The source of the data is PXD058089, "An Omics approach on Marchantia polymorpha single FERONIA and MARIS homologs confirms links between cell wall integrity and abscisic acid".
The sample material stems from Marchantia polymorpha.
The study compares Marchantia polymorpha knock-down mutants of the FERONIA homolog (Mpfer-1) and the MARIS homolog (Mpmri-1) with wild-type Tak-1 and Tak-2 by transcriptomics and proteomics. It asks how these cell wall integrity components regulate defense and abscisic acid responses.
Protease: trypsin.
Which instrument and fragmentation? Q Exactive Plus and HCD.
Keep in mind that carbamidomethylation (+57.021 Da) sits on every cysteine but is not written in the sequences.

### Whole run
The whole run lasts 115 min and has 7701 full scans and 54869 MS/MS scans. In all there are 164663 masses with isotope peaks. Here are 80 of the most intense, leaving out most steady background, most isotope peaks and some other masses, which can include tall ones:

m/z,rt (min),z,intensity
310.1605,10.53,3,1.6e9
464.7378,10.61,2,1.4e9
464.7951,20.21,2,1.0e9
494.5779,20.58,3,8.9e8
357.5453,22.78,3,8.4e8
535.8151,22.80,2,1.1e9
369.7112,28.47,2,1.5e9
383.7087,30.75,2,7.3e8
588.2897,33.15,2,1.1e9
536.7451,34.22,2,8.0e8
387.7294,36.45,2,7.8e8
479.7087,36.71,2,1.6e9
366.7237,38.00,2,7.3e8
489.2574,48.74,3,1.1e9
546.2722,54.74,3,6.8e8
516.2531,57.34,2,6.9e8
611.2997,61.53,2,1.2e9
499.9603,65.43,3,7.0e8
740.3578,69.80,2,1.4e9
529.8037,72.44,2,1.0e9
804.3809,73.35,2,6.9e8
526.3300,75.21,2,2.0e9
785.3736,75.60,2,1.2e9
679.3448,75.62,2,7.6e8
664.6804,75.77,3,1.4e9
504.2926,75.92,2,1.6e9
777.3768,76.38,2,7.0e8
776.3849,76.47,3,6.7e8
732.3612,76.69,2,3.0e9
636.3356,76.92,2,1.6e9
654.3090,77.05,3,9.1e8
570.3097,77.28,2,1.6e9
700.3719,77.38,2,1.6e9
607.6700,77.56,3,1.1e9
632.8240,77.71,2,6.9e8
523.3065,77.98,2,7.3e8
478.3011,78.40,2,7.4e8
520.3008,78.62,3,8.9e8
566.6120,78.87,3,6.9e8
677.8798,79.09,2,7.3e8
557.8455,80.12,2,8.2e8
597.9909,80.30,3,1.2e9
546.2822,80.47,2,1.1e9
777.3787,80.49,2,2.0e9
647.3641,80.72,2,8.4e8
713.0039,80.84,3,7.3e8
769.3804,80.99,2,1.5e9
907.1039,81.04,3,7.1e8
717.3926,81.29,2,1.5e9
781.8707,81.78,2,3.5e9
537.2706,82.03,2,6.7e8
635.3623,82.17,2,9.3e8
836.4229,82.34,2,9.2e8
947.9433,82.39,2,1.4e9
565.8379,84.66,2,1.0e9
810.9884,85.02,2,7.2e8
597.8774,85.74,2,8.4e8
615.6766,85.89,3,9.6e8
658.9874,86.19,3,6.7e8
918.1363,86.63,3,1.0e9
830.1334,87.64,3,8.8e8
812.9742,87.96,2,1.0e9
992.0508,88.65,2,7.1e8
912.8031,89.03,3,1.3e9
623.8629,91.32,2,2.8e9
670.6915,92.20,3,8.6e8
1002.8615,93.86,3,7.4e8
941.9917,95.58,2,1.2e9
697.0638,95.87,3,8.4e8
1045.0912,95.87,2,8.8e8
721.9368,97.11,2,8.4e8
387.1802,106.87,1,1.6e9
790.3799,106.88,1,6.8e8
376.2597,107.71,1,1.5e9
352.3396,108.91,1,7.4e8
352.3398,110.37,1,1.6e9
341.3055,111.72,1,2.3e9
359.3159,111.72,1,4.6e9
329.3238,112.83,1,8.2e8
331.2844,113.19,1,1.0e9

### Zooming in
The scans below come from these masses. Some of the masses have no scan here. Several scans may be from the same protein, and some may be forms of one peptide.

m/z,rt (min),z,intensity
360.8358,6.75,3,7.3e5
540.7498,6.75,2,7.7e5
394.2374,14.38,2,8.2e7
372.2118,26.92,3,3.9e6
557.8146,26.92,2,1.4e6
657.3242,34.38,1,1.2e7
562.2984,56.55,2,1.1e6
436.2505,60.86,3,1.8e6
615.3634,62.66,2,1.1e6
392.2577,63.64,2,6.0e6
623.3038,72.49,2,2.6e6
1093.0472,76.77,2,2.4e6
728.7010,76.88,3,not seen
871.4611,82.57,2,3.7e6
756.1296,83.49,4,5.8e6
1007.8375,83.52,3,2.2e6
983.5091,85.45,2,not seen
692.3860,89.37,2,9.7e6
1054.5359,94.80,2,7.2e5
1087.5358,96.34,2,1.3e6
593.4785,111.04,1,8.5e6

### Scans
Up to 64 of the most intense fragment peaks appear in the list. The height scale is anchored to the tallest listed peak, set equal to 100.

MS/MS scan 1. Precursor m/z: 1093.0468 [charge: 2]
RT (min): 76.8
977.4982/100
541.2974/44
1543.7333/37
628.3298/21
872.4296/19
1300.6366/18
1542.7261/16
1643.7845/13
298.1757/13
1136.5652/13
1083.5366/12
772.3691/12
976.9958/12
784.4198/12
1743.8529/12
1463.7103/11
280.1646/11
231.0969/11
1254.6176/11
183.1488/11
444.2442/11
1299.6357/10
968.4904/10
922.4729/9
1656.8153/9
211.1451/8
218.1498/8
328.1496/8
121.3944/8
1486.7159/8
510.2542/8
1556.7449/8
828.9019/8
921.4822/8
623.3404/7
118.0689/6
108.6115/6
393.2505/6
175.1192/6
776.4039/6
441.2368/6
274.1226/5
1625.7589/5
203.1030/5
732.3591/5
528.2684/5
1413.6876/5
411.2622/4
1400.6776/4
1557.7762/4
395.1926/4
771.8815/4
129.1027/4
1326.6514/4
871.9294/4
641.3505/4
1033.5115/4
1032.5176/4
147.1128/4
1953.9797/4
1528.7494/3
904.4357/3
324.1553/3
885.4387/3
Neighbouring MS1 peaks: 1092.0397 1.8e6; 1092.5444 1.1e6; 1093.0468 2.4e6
Ions assigned: y18(2+) = 977.4982 | y5 = 541.2974 | y14 = 1543.7333 | y6 = 628.3298 | y16(2+) = 872.4296 | y12 = 1300.6366 | b15 = 1643.7845 | int. PLS = 298.1757 | prec-H2O(2+) = 1083.5366 | y14(2+) = 772.3691 | y8 = 784.4198 | y16 = 1743.8529 | int. PLS-H2O = 280.1646 | b2 = 231.0969 | int. PL-CO = 183.1488 | y4 = 444.2442 | y18-H2O(2+) = 968.4904 | y15 = 1656.8153 | int. PL = 211.1451 | y2 = 218.1498 | b3 = 328.1496 | y13 = 1486.7159 | b5-H2O = 510.2542 | b14 = 1556.7449 | y15(2+) = 828.9019 | y9 = 921.4822 | b6-H2O = 623.3404 | b4 = 441.2368 | b15-H2O = 1625.7589 | a2 = 203.1030 | b5 = 528.2684 | int. PLSI = 411.2622 | int. PPEA = 395.1926 | y1-H2O = 129.1027 | b6 = 641.3505 | y10-NH3 = 1033.5115 | y10-H2O = 1032.5176 | y1 = 147.1128 | y18 = 1953.9797 | a14 = 1528.7494 | y9-NH3 = 904.4357 | int. PPE = 324.1553
Peptide: TEPLSIGWYSQ(deam)HGVSPPEAK at M+1
How sure: 0.90
Protein: glucan endo-1,3-beta-D-glucosidase (AXG93_3856s1210, A0A176VXJ8)

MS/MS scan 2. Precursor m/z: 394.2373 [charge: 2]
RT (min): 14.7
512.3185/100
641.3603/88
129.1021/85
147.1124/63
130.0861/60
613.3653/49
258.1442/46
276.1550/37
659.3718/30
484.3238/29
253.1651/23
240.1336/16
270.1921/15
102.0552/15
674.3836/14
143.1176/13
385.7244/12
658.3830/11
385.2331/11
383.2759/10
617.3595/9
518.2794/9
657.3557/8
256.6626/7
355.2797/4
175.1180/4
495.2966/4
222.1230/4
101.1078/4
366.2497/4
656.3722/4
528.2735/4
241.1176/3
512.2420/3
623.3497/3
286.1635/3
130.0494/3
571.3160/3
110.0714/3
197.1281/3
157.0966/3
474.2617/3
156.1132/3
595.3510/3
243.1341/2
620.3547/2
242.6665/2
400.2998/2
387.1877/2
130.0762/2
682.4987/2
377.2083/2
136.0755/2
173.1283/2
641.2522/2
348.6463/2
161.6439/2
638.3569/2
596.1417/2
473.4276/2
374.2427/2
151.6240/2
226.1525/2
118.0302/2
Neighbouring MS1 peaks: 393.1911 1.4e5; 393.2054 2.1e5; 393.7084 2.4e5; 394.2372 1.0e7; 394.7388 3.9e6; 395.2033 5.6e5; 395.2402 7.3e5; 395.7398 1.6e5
Ions assigned: no assignments
Peptide: unknown

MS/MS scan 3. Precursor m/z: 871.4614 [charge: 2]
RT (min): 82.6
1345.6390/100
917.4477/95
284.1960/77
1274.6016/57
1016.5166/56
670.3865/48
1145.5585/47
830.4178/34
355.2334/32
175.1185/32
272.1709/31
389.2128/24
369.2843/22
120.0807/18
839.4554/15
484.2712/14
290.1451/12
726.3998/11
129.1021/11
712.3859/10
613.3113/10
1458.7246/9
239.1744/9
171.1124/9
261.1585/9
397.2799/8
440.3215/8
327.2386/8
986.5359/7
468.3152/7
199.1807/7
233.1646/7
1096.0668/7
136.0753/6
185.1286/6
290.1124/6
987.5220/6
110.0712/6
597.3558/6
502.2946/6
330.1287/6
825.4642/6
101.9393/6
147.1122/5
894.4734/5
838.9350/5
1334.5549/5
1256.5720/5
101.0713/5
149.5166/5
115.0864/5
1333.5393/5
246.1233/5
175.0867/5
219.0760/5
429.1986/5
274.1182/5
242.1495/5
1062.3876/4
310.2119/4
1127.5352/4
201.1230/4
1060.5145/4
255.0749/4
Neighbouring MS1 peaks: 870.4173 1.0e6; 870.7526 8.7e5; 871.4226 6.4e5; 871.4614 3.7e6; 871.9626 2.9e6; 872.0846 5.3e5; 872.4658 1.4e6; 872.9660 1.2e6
Ions assigned: y12 = 1345.6390 | y8 = 917.4477 | b3 = 284.1960 | y11 = 1274.6016 | y9 = 1016.5166 | y6 = 670.3865 | y10 = 1145.5585 | y7 = 830.4178 | int. GLIA = 355.2334 | y1 = 175.1185 | y3 = 389.2128 | a4 = 369.2843 | y2 = 290.1451 | b7 = 726.3998 | y13 = 1458.7246 | b2 = 171.1124 | b4 = 397.2799 | a5 = 440.3215 | b5 = 468.3152 | int. IA = 185.1286 | b6 = 597.3558 | y4 = 502.2946 | int. AEE = 330.1287 | b8 = 825.4642 | int. AEEV = 429.1986
Peptide: LGLIAEEVSCPAIVDR
How sure: 0.99
Protein: glucan endo-1,3-beta-D-glucosidase (AXG93_3856s1210, A0A176VXJ8)

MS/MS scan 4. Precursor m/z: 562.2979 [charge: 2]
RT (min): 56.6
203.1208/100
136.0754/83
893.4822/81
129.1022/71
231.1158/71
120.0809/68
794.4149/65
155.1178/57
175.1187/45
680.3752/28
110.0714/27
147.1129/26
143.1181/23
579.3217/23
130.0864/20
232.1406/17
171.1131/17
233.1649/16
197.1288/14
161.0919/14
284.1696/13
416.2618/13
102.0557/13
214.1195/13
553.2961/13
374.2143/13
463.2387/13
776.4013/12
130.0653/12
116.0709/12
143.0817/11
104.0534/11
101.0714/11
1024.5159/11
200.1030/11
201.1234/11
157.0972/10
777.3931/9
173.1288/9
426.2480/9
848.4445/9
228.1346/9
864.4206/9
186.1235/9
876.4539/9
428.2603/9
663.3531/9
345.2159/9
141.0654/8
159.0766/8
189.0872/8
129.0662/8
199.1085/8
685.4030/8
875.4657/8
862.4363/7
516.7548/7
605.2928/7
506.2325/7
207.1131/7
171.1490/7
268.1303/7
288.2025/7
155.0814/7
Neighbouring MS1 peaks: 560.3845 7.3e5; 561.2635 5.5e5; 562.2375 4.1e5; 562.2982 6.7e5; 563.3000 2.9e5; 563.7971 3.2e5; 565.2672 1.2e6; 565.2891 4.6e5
Ions assigned: a2 = 203.1208 | immonium Y = 136.0754 | y8 = 893.4822 | b2 = 231.1158 | y7 = 794.4149 | y1 = 175.1187 | y6 = 680.3752 | int. IG-CO = 143.1181 | y5 = 579.3217 | y2 = 232.1406 | int. IG = 171.1131 | y4 = 416.2618 | int. VN = 214.1195 | prec-H2O(2+) = 553.2961 | y7-H2O = 776.4013 | immonium M = 104.0534 | y9 = 1024.5159 | y7-NH3 = 777.3931 | int. VN-CO = 186.1235 | y8-NH3 = 876.4539 | y6-NH3 = 663.3531 | y8-H2O = 875.4657
Peptide: VMVNTYAIGR
How sure: 0.99
Protein: Cytochrome P450 (AXG93_927s1100, A0A176VJ57)

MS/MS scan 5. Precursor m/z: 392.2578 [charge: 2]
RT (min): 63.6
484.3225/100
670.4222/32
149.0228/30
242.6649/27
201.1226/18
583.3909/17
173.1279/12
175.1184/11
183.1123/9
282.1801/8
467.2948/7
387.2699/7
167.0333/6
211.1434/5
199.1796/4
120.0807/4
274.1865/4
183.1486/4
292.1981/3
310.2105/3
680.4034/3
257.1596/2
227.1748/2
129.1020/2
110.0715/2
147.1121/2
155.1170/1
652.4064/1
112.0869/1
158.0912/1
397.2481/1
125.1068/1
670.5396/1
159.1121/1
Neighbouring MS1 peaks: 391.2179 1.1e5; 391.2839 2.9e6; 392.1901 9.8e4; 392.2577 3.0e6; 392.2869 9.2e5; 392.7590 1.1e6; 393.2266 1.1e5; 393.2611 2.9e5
Ions assigned: y4 = 484.3225 | y6 = 670.4222 | y4(2+) = 242.6649 | b2 = 201.1226 | y5 = 583.3909 | a2 = 173.1279 | y1 = 175.1184 | b2-H2O = 183.1123 | b3-H2O = 282.1801 | y4-NH3 = 467.2948 | y3 = 387.2699 | int. PL = 211.1434 | y2 = 274.1865 | int. PL-CO = 183.1486 | y5(2+) = 292.1981 | int. VPL = 310.2105 | y2-NH3 = 257.1596 | y6-H2O = 652.4064 | immonium R-NH3 = 112.0869 | y1-NH3 = 158.0912
Peptide: LSVPLVR
How sure: 0.98
Protein: glucan endo-1,3-beta-D-glucosidase (AXG93_3856s1210, A0A176VXJ8)

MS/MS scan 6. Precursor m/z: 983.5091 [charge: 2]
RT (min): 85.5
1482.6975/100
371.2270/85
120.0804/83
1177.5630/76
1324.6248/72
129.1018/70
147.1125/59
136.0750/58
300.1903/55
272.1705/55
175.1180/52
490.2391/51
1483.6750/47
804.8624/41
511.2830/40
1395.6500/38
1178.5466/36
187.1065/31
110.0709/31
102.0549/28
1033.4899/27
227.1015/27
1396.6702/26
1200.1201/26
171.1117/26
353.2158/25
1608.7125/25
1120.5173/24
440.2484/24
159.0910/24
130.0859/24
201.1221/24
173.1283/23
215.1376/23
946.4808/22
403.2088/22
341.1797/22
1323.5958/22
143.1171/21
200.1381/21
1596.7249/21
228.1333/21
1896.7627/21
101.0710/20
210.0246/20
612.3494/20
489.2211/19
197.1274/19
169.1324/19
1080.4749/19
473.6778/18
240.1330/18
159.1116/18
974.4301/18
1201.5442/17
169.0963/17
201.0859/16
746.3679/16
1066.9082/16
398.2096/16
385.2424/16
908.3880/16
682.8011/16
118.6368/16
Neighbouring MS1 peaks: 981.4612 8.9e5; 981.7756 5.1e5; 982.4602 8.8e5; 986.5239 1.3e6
Ions assigned: y15 = 1482.6975 | b4 = 371.2270 | immonium F = 120.0804 | y12 = 1177.5630 | y13 = 1324.6248 | b3 = 300.1903 | y2 = 272.1705 | y1 = 175.1180 | y4 = 490.2391 | y14 = 1395.6500 | b2 = 187.1065 | y10 = 1033.4899 | b4-H2O = 353.2158 | y11 = 1120.5173 | int. IS = 201.1221 | int. IS-CO = 173.1283 | int. TI = 215.1376 | y9 = 946.4808 | y3 = 403.2088 | int. TI-H2O = 197.1274 | a2 = 159.1116 | b2-H2O = 169.0963 | int. LAIS = 385.2424
Peptide: SVLAISAFGSSNAGTISMPR
How sure: 0.99
Protein: Germin-like protein (AXG93_1953s1230, A0A176VRY0)

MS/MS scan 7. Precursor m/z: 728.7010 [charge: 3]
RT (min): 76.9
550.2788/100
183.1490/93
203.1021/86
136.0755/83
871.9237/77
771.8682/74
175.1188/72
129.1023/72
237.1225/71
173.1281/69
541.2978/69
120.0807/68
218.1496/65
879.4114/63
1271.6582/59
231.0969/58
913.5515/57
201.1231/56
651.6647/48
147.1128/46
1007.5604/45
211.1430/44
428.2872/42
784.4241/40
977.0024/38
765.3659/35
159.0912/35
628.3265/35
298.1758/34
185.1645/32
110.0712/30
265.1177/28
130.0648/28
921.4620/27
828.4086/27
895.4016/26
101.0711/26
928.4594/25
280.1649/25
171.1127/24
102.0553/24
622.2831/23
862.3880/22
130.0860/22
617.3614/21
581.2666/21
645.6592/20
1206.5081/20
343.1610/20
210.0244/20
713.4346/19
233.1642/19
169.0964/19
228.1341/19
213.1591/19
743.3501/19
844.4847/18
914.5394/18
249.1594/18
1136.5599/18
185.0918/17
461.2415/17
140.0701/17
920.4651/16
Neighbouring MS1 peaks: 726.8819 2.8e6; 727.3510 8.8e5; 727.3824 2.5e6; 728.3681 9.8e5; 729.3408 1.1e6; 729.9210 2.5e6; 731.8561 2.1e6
Ions assigned: a2 = 203.1021 | immonium Y = 136.0755 | y16(2+) = 871.9237 | y14(2+) = 771.8682 | y1-H2O = 129.1023 | y5 = 541.2978 | y2 = 218.1496 | b2 = 231.0969 | y2-NH3 = 201.1231 | y18(3+) = 651.6647 | y1 = 147.1128 | y8 = 784.4241 | y18(2+) = 977.0024 | immonium W = 159.0912 | y6 = 628.3265 | int. PLS = 298.1758 | immonium H = 110.0712 | y9 = 921.4620 | y15(2+) = 828.4086 | immonium Q = 101.0711 | y17(2+) = 928.4594 | int. PLS-H2O = 280.1649 | immonium E = 102.0553 | y1-NH3 = 130.0860 | y13(2+) = 743.3501 | y11 = 1136.5599 | y9(2+) = 461.2415
Peptide: TEPLSIGWYSQHGVSPPEAK at M+1
How sure: 0.99
Protein: glucan endo-1,3-beta-D-glucosidase (AXG93_3856s1210, A0A176VXJ8)

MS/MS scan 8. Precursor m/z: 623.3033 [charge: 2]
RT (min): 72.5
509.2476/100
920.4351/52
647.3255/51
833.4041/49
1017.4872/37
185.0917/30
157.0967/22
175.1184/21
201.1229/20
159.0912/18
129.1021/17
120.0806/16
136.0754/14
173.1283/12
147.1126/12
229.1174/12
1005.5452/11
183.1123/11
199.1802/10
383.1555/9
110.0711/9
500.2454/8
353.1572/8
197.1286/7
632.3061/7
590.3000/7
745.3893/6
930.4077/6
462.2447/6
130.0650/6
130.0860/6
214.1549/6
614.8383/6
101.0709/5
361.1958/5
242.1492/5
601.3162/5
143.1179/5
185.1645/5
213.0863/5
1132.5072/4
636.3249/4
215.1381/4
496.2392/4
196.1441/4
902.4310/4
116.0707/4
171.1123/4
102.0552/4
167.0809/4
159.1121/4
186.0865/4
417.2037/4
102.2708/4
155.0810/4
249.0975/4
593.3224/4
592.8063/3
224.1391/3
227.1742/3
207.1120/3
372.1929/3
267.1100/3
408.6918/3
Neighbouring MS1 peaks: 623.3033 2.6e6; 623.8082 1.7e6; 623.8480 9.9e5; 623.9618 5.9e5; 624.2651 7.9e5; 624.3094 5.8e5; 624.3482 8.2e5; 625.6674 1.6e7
Ions assigned: y8(2+) = 509.2476 | y7 = 920.4351 | y5 = 647.3255 | y6 = 833.4041 | y8 = 1017.4872 | int. PS = 185.0917 | int. PS-CO = 157.0967 | y1 = 175.1184 | a2 = 201.1229 | immonium W = 159.0912 | b2 = 229.1174 | y8-H2O(2+) = 500.2454 | y4 = 590.3000 | y3 = 462.2447 | immonium Q = 101.0709 | y2 = 361.1958 | int. DP = 213.0863 | y9 = 1132.5072 | y7-H2O = 902.4310 | int. PS-H2O = 167.0809 | int. GQ = 186.0865 | y6(2+) = 417.2037 | y6-NH3(2+) = 408.6918
Peptide: LDPSWGQTWR
How sure: 0.99
Protein: glucan endo-1,3-beta-D-glucosidase (AXG93_3856s1210, A0A176VXJ8)

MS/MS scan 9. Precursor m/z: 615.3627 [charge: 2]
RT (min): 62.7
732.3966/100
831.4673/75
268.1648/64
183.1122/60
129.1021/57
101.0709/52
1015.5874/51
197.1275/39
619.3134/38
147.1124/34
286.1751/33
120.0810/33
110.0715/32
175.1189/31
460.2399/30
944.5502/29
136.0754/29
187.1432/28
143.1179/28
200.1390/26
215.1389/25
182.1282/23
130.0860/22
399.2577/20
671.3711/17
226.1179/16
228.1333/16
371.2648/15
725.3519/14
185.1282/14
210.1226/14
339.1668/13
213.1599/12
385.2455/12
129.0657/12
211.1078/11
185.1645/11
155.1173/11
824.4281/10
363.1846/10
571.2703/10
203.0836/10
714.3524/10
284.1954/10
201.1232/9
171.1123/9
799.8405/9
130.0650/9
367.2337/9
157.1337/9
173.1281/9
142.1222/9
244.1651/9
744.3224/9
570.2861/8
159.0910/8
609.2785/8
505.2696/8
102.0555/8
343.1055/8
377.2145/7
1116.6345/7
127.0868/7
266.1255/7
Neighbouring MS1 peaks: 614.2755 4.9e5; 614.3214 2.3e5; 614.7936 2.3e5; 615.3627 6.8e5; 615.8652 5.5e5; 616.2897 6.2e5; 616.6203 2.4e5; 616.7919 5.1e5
Ions assigned: y6 = 732.3966 | y7 = 831.4673 | b3-H2O = 268.1648 | immonium Q = 101.0709 | y9 = 1015.5874 | b2-H2O = 197.1275 | y5 = 619.3134 | b3 = 286.1751 | y1 = 175.1189 | y8 = 944.5502 | a2 = 187.1432 | int. LN-CO = 200.1390 | b2 = 215.1389 | b4 = 399.2577 | int. LN = 228.1333 | a4 = 371.2648 | int. AL = 185.1282 | int. LV = 213.1599 | int. TALV = 385.2455 | int. LV-CO = 185.1645 | int. ALV = 284.1954 | int. AL-CO = 157.1337 | y4 = 505.2696 | y3 = 377.2145 | y10 = 1116.6345
Peptide: LTALVLNQTTR
How sure: 0.99
Protein: Cytochrome P450 (AXG93_927s1100, A0A176VJ57)

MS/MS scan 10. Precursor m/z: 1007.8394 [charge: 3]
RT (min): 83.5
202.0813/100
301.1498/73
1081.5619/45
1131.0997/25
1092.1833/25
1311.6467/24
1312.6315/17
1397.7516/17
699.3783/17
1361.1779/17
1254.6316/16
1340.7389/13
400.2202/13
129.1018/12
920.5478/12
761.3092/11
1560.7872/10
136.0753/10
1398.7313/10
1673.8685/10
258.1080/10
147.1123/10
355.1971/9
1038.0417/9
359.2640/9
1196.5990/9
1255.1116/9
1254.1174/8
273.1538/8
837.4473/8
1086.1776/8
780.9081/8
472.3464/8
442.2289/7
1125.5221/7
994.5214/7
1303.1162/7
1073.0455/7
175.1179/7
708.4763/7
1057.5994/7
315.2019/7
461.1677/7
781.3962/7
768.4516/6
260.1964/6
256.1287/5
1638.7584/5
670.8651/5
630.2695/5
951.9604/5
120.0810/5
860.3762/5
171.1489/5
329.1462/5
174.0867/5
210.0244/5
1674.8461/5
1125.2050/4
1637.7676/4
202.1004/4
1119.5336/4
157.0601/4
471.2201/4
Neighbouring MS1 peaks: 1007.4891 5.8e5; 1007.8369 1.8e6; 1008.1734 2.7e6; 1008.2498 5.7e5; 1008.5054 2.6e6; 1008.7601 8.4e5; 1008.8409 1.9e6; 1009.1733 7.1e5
Ions assigned: b2 = 202.0813 | b3 = 301.1498 | y20(2+) = 1081.5619 | y21(2+) = 1131.0997 | y24(2+) = 1311.6467 | y13 = 1397.7516 | y13(2+) = 699.3783 | y25(2+) = 1361.1779 | y12 = 1340.7389 | b4 = 400.2202 | y1-H2O = 129.1018 | y8 = 920.5478 | b7 = 761.3092 | y14 = 1560.7872 | immonium Y = 136.0753 | y15 = 1673.8685 | y1 = 147.1123 | y19(2+) = 1038.0417 | y3 = 359.2640 | y22(2+) = 1196.5990 | y23(2+) = 1254.1174 | a3 = 273.1538 | y15(2+) = 837.4473 | y14(2+) = 780.9081 | y4 = 472.3464 | y18(2+) = 994.5214 | y24-NH3(2+) = 1303.1162 | y20-NH3(2+) = 1073.0455 | y6 = 708.4763 | y9 = 1057.5994 | int. VDDM = 461.1677 | y2 = 260.1964 | y12(2+) = 670.8651 | b6 = 630.2695 | b8 = 860.3762 | a2 = 174.0867
Peptide: SNVVDDMVSSNSILYGPGEHPDHVIVIK
How sure: 0.99
Protein: inositol-3-phosphate synthase (Mp_4g22450, A0AAF6BCM7)

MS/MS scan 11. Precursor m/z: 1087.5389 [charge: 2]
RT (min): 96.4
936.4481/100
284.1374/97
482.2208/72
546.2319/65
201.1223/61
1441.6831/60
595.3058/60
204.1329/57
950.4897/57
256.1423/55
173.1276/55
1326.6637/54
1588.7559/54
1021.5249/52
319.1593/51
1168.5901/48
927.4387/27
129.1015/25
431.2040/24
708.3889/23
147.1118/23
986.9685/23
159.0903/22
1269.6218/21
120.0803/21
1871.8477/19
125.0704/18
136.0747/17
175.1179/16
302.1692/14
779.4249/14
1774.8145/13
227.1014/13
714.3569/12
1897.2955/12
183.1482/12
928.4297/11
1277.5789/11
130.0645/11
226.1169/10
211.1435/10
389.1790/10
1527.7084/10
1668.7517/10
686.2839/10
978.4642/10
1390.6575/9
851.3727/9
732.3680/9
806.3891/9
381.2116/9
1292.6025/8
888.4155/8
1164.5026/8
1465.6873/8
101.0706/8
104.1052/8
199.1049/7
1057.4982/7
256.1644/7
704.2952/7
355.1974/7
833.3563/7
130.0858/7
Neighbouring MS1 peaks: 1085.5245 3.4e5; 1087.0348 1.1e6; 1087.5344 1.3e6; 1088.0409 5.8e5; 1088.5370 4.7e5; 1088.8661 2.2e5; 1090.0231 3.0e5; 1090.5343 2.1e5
Ions assigned: y17(2+) = 936.4481 | int. PW = 284.1374 | y4 = 482.2208 | int. PWFD = 546.2319 | b2 = 201.1223 | y14 = 1441.6831 | y5 = 595.3058 | y2 = 204.1329 | y9 = 950.4897 | int. PW-CO = 256.1423 | a2 = 173.1276 | y13 = 1326.6637 | y15 = 1588.7559 | y10 = 1021.5249 | y3 = 319.1593 | y11 = 1168.5901 | y17-H2O(2+) = 927.4387 | y1-H2O = 129.1015 | int. PWF = 431.2040 | y6 = 708.3889 | y1 = 147.1118 | y18(2+) = 986.9685 | immonium W = 159.0903 | immonium F = 120.0803 | immonium Y = 136.0747 | b3 = 302.1692 | y7 = 779.4249 | b6-H2O = 714.3569 | y18-NH3(2+) = 978.4642 | b6 = 732.3680 | b4-H2O = 381.2116 | int. TP = 199.1049 | int. PWFDGT = 704.2952 | y1-NH3 = 130.0858
Peptide: SLTPWFDGTFAGNALLYDGK at M+1
How sure: 0.99
Protein: glucan endo-1,3-beta-D-glucosidase (AXG93_3856s1210, A0A176VXJ8)

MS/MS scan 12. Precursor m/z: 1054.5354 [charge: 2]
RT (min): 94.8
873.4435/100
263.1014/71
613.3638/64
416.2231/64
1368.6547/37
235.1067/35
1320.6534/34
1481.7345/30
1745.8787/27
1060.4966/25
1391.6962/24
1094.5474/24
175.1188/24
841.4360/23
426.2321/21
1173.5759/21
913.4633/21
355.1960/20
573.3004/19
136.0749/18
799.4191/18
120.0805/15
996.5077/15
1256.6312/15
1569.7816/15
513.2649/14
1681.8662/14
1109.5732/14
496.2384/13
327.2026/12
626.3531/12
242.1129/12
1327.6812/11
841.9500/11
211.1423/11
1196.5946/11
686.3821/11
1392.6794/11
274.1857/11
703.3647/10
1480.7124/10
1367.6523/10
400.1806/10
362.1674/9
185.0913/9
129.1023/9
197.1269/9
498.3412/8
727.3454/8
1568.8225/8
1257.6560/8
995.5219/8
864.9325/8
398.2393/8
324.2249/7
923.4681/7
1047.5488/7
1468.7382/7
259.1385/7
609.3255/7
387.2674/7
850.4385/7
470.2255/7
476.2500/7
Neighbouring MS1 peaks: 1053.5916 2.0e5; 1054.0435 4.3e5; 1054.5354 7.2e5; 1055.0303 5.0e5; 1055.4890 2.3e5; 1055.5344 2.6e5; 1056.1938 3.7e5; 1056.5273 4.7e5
Ions assigned: no assignments
Peptide: not identified

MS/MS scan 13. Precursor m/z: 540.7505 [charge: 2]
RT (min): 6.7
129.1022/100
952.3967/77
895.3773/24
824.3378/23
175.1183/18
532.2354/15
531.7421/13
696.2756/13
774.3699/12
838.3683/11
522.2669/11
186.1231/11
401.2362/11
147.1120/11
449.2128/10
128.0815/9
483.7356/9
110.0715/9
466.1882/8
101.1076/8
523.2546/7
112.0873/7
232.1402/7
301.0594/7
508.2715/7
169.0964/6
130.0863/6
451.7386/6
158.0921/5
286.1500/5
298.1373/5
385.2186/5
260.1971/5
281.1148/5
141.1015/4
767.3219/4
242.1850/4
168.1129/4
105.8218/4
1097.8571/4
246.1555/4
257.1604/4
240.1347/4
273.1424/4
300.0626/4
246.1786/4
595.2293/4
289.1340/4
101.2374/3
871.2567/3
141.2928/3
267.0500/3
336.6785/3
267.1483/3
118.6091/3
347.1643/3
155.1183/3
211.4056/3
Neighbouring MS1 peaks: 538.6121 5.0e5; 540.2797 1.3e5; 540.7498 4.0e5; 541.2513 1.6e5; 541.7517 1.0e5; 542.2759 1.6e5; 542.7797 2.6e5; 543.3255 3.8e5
Ions assigned: y9 = 952.3967 | y8 = 895.3773 | y7 = 824.3378 | y1 = 175.1183 | prec-NH3(2+) = 532.2354 | prec-H2O(2+) = 531.7421 | y5 = 696.2756 | b2 = 186.1231 | y3 = 466.1882 | a1 = 101.1076 | immonium R-NH3 = 112.0873 | b2-NH3 = 169.0964 | y1-NH3 = 158.0921 | b5 = 385.2186 | y6 = 767.3219 | b2-H2O = 168.1129 | b3 = 257.1604 | b3-NH3 = 240.1347 | y4 = 595.2293 | y2-NH3 = 289.1340
Peptide: KGAGATECMR
How sure: 0.99
Protein: Helicase ATP-binding domain-containing protein (AXG93_868s1320, A0A176VK41)

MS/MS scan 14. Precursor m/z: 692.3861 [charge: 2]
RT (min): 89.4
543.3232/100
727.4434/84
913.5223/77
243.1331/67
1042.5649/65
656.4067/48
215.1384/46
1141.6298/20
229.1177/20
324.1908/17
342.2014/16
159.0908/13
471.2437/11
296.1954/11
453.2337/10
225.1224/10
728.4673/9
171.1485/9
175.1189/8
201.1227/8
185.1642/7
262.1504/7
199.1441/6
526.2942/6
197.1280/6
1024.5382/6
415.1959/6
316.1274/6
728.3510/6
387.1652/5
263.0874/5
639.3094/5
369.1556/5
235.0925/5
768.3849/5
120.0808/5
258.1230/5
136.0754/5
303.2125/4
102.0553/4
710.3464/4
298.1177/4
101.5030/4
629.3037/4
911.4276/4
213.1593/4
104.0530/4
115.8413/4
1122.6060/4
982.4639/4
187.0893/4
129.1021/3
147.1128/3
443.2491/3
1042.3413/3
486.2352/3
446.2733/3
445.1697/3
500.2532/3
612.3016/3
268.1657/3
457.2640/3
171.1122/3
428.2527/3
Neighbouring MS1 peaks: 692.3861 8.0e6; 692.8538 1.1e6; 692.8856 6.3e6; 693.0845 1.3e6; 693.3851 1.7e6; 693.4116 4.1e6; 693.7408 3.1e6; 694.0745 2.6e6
Ions assigned: y5 = 543.3232 | y7 = 727.4434 | y8 = 913.5223 | b2 = 243.1331 | y9 = 1042.5649 | y6 = 656.4067 | a2 = 215.1384 | y10 = 1141.6298 | int. VE = 229.1177 | b3-H2O = 324.1908 | b3 = 342.2014 | immonium W = 159.0908 | b4 = 471.2437 | b4-H2O = 453.2337 | b2-H2O = 225.1224 | y1 = 175.1189 | int. LS = 201.1227 | int. LV-CO = 185.1642 | y2 = 262.1504 | y5-NH3 = 526.2942 | int. VEW = 415.1959 | int. EW = 316.1274 | int. EWA = 387.1652 | b5-H2O = 639.3094 | int. EWA-H2O = 369.1556 | int. WA = 258.1230 | a1 = 102.0553 | b6-H2O = 710.3464 | int. EW-H2O = 298.1177 | int. LV = 213.1593 | b10 = 1122.6060 | a4 = 443.2491 | int. VEWA = 486.2352 | y4 = 446.2733 | y8(2+) = 457.2640
Peptide: ELVEWALPALSR
How sure: 0.99
Protein: glucan endo-1,3-beta-D-glucosidase (AXG93_3856s1210, A0A176VXJ8)

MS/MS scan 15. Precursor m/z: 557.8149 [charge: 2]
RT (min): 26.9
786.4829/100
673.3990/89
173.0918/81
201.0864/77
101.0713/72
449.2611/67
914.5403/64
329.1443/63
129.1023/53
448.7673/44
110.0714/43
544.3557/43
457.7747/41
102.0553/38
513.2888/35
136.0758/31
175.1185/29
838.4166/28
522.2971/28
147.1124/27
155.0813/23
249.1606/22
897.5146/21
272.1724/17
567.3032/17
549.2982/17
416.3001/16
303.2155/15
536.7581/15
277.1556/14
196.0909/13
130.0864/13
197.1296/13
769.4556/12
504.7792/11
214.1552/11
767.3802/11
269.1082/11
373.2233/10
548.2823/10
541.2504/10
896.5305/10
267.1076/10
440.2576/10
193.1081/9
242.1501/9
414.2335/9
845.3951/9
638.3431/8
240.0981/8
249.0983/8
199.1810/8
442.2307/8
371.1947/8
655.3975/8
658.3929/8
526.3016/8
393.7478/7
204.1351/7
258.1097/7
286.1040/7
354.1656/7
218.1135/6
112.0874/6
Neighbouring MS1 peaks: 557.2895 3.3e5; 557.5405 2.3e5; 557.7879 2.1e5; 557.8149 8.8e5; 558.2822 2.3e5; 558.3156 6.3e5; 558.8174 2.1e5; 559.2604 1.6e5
Ions assigned: y6 = 786.4829 | y5 = 673.3990 | a2 = 173.0918 | b2 = 201.0864 | immonium Q = 101.0713 | y7-NH3(2+) = 449.2611 | y7 = 914.5403 | b3 = 329.1443 | y1-H2O = 129.1023 | y7-H2O(2+) = 448.7673 | y4 = 544.3557 | y7(2+) = 457.7747 | immonium E = 102.0553 | y8-H2O(2+) = 513.2888 | y8(2+) = 522.2971 | y1 = 147.1124 | y7-NH3 = 897.5146 | prec-NH3(2+) = 549.2982 | y3 = 416.3001 | y2 = 303.2155 | y1-NH3 = 130.0864 | y6-NH3 = 769.4556 | int. QL-CO = 214.1552 | y7-H2O = 896.5305 | int. QL = 242.1501 | a4 = 414.2335 | int. EQ-H2O = 240.0981 | b4 = 442.2307 | int. EQL = 371.1947 | y5-H2O = 655.3975 | y6(2+) = 393.7478 | int. EQ = 258.1097 | immonium R-NH3 = 112.0874
Peptide: AEQLEQLRK
How sure: 0.99
Protein: inositol-3-phosphate synthase (Mp_4g22450, A0AAF6BCM7)

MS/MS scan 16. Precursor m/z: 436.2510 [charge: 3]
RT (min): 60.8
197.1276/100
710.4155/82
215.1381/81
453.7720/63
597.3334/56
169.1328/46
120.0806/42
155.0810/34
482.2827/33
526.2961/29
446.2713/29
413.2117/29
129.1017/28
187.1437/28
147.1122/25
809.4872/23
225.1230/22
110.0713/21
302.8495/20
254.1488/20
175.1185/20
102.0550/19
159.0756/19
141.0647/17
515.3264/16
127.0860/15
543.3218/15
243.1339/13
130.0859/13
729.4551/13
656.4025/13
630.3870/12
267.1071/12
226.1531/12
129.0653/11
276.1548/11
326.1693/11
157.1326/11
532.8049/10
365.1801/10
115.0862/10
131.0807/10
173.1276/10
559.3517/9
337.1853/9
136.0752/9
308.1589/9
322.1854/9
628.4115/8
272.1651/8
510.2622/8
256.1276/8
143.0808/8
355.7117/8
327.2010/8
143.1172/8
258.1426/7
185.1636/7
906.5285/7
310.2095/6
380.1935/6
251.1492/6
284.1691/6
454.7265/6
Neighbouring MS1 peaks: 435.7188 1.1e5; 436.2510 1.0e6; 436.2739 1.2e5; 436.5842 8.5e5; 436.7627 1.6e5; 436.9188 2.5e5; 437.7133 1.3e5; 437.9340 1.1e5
Ions assigned: int. PV = 197.1276 | b7 = 710.4155 | a2 = 215.1381 | y8(2+) = 453.7720 | int. PV-CO = 169.1328 | int. GP = 155.0810 | y9(2+) = 482.2827 | y4 = 526.2961 | y3 = 413.2117 | y1-H2O = 129.1017 | y1 = 147.1122 | y7 = 809.4872 | b2-H2O = 225.1230 | immonium H = 110.0713 | int. GPV = 254.1488 | a1 = 102.0550 | int. TG = 159.0756 | int. TG-H2O = 141.0647 | int. GP-CO = 127.0860 | b2 = 243.1339 | y1-NH3 = 130.0859 | int. HE = 267.1071 | y2 = 276.1548 | b3-H2O = 326.1693 | y10(2+) = 532.8049 | int. TG-CO = 131.0807 | int. ALH = 322.1854 | int. TGP = 256.1276 | y6(2+) = 355.7117 | y2-H2O = 258.1426 | y8 = 906.5285 | int. PVL = 310.2095 | int. LHE = 380.1935 | int. LH = 251.1492
Peptide: ELTGPVLALHEK
How sure: 0.99
Protein: Patatin (Mp_1g09860, A0AAF6ANF1)

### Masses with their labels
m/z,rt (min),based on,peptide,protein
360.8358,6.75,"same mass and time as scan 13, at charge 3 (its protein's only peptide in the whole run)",KGAGATECMR,Helicase ATP-binding domain-containing protein (A0A176VK41) (rests on one peptide)
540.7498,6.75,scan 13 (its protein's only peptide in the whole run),KGAGATECMR,Helicase ATP-binding domain-containing protein (A0A176VK41) (rests on one peptide)
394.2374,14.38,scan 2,not assigned,-
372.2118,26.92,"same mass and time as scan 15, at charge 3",AEQLEQLRK,inositol-3-phosphate synthase (A0AAF6BCM7)
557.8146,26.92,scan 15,AEQLEQLRK,inositol-3-phosphate synthase (A0AAF6BCM7)
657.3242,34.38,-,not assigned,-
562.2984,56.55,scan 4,VMVNTYAIGR,Cytochrome P450 (A0A176VJ57)
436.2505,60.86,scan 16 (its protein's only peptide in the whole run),ELTGPVLALHEK,Patatin (A0AAF6ANF1) (rests on one peptide)
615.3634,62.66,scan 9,LTALVLNQTTR,Cytochrome P450 (A0A176VJ57)
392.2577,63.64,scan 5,LSVPLVR,"glucan endo-1,3-beta-D-glucosidase (A0A176VXJ8)"
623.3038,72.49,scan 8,LDPSWGQTWR,"glucan endo-1,3-beta-D-glucosidase (A0A176VXJ8)"
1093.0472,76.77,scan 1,TEPLSIGWYSQ(deam)HGVSPPEAK at M+1,"glucan endo-1,3-beta-D-glucosidase (A0A176VXJ8)"
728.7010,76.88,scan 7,TEPLSIGWYSQHGVSPPEAK at M+1,"glucan endo-1,3-beta-D-glucosidase (A0A176VXJ8)"
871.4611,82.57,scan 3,LGLIAEEVSCPAIVDR,"glucan endo-1,3-beta-D-glucosidase (A0A176VXJ8)"
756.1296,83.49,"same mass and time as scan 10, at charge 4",SNVVDDMVSSNSILYGPGEHPDHVIVIK,inositol-3-phosphate synthase (A0AAF6BCM7)
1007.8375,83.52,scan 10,SNVVDDMVSSNSILYGPGEHPDHVIVIK,inositol-3-phosphate synthase (A0AAF6BCM7)
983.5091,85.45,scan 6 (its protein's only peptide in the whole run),SVLAISAFGSSNAGTISMPR,Germin-like protein (A0A176VRY0) (rests on one peptide)
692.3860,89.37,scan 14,ELVEWALPALSR,"glucan endo-1,3-beta-D-glucosidase (A0A176VXJ8)"
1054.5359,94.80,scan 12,not assigned,-
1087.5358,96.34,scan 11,SLTPWFDGTFAGNALLYDGK at M+1,"glucan endo-1,3-beta-D-glucosidase (A0A176VXJ8)"
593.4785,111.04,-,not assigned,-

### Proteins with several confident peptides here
- Scans 1, 3, 5, 7, 8, 11 and 14: 6 peptides of glucan endo-1,3-beta-D-glucosidase (AXG93_3856s1210, A0A176VXJ8). These scans cover residues 117-123, 283-302, 339-354, 362-381, 423-432 and 590-601 of its 722 residues.
- Scans 4 and 9: 2 peptides of Cytochrome P450 (AXG93_927s1100, A0A176VJ57). These scans cover residues 288-298 and 511-520 of its 630 residues.
- Scans 10 and 15: 2 peptides of inositol-3-phosphate synthase (Mp_4g22450, A0AAF6BCM7). These scans cover residues 318-326 and 475-502 of its 625 residues.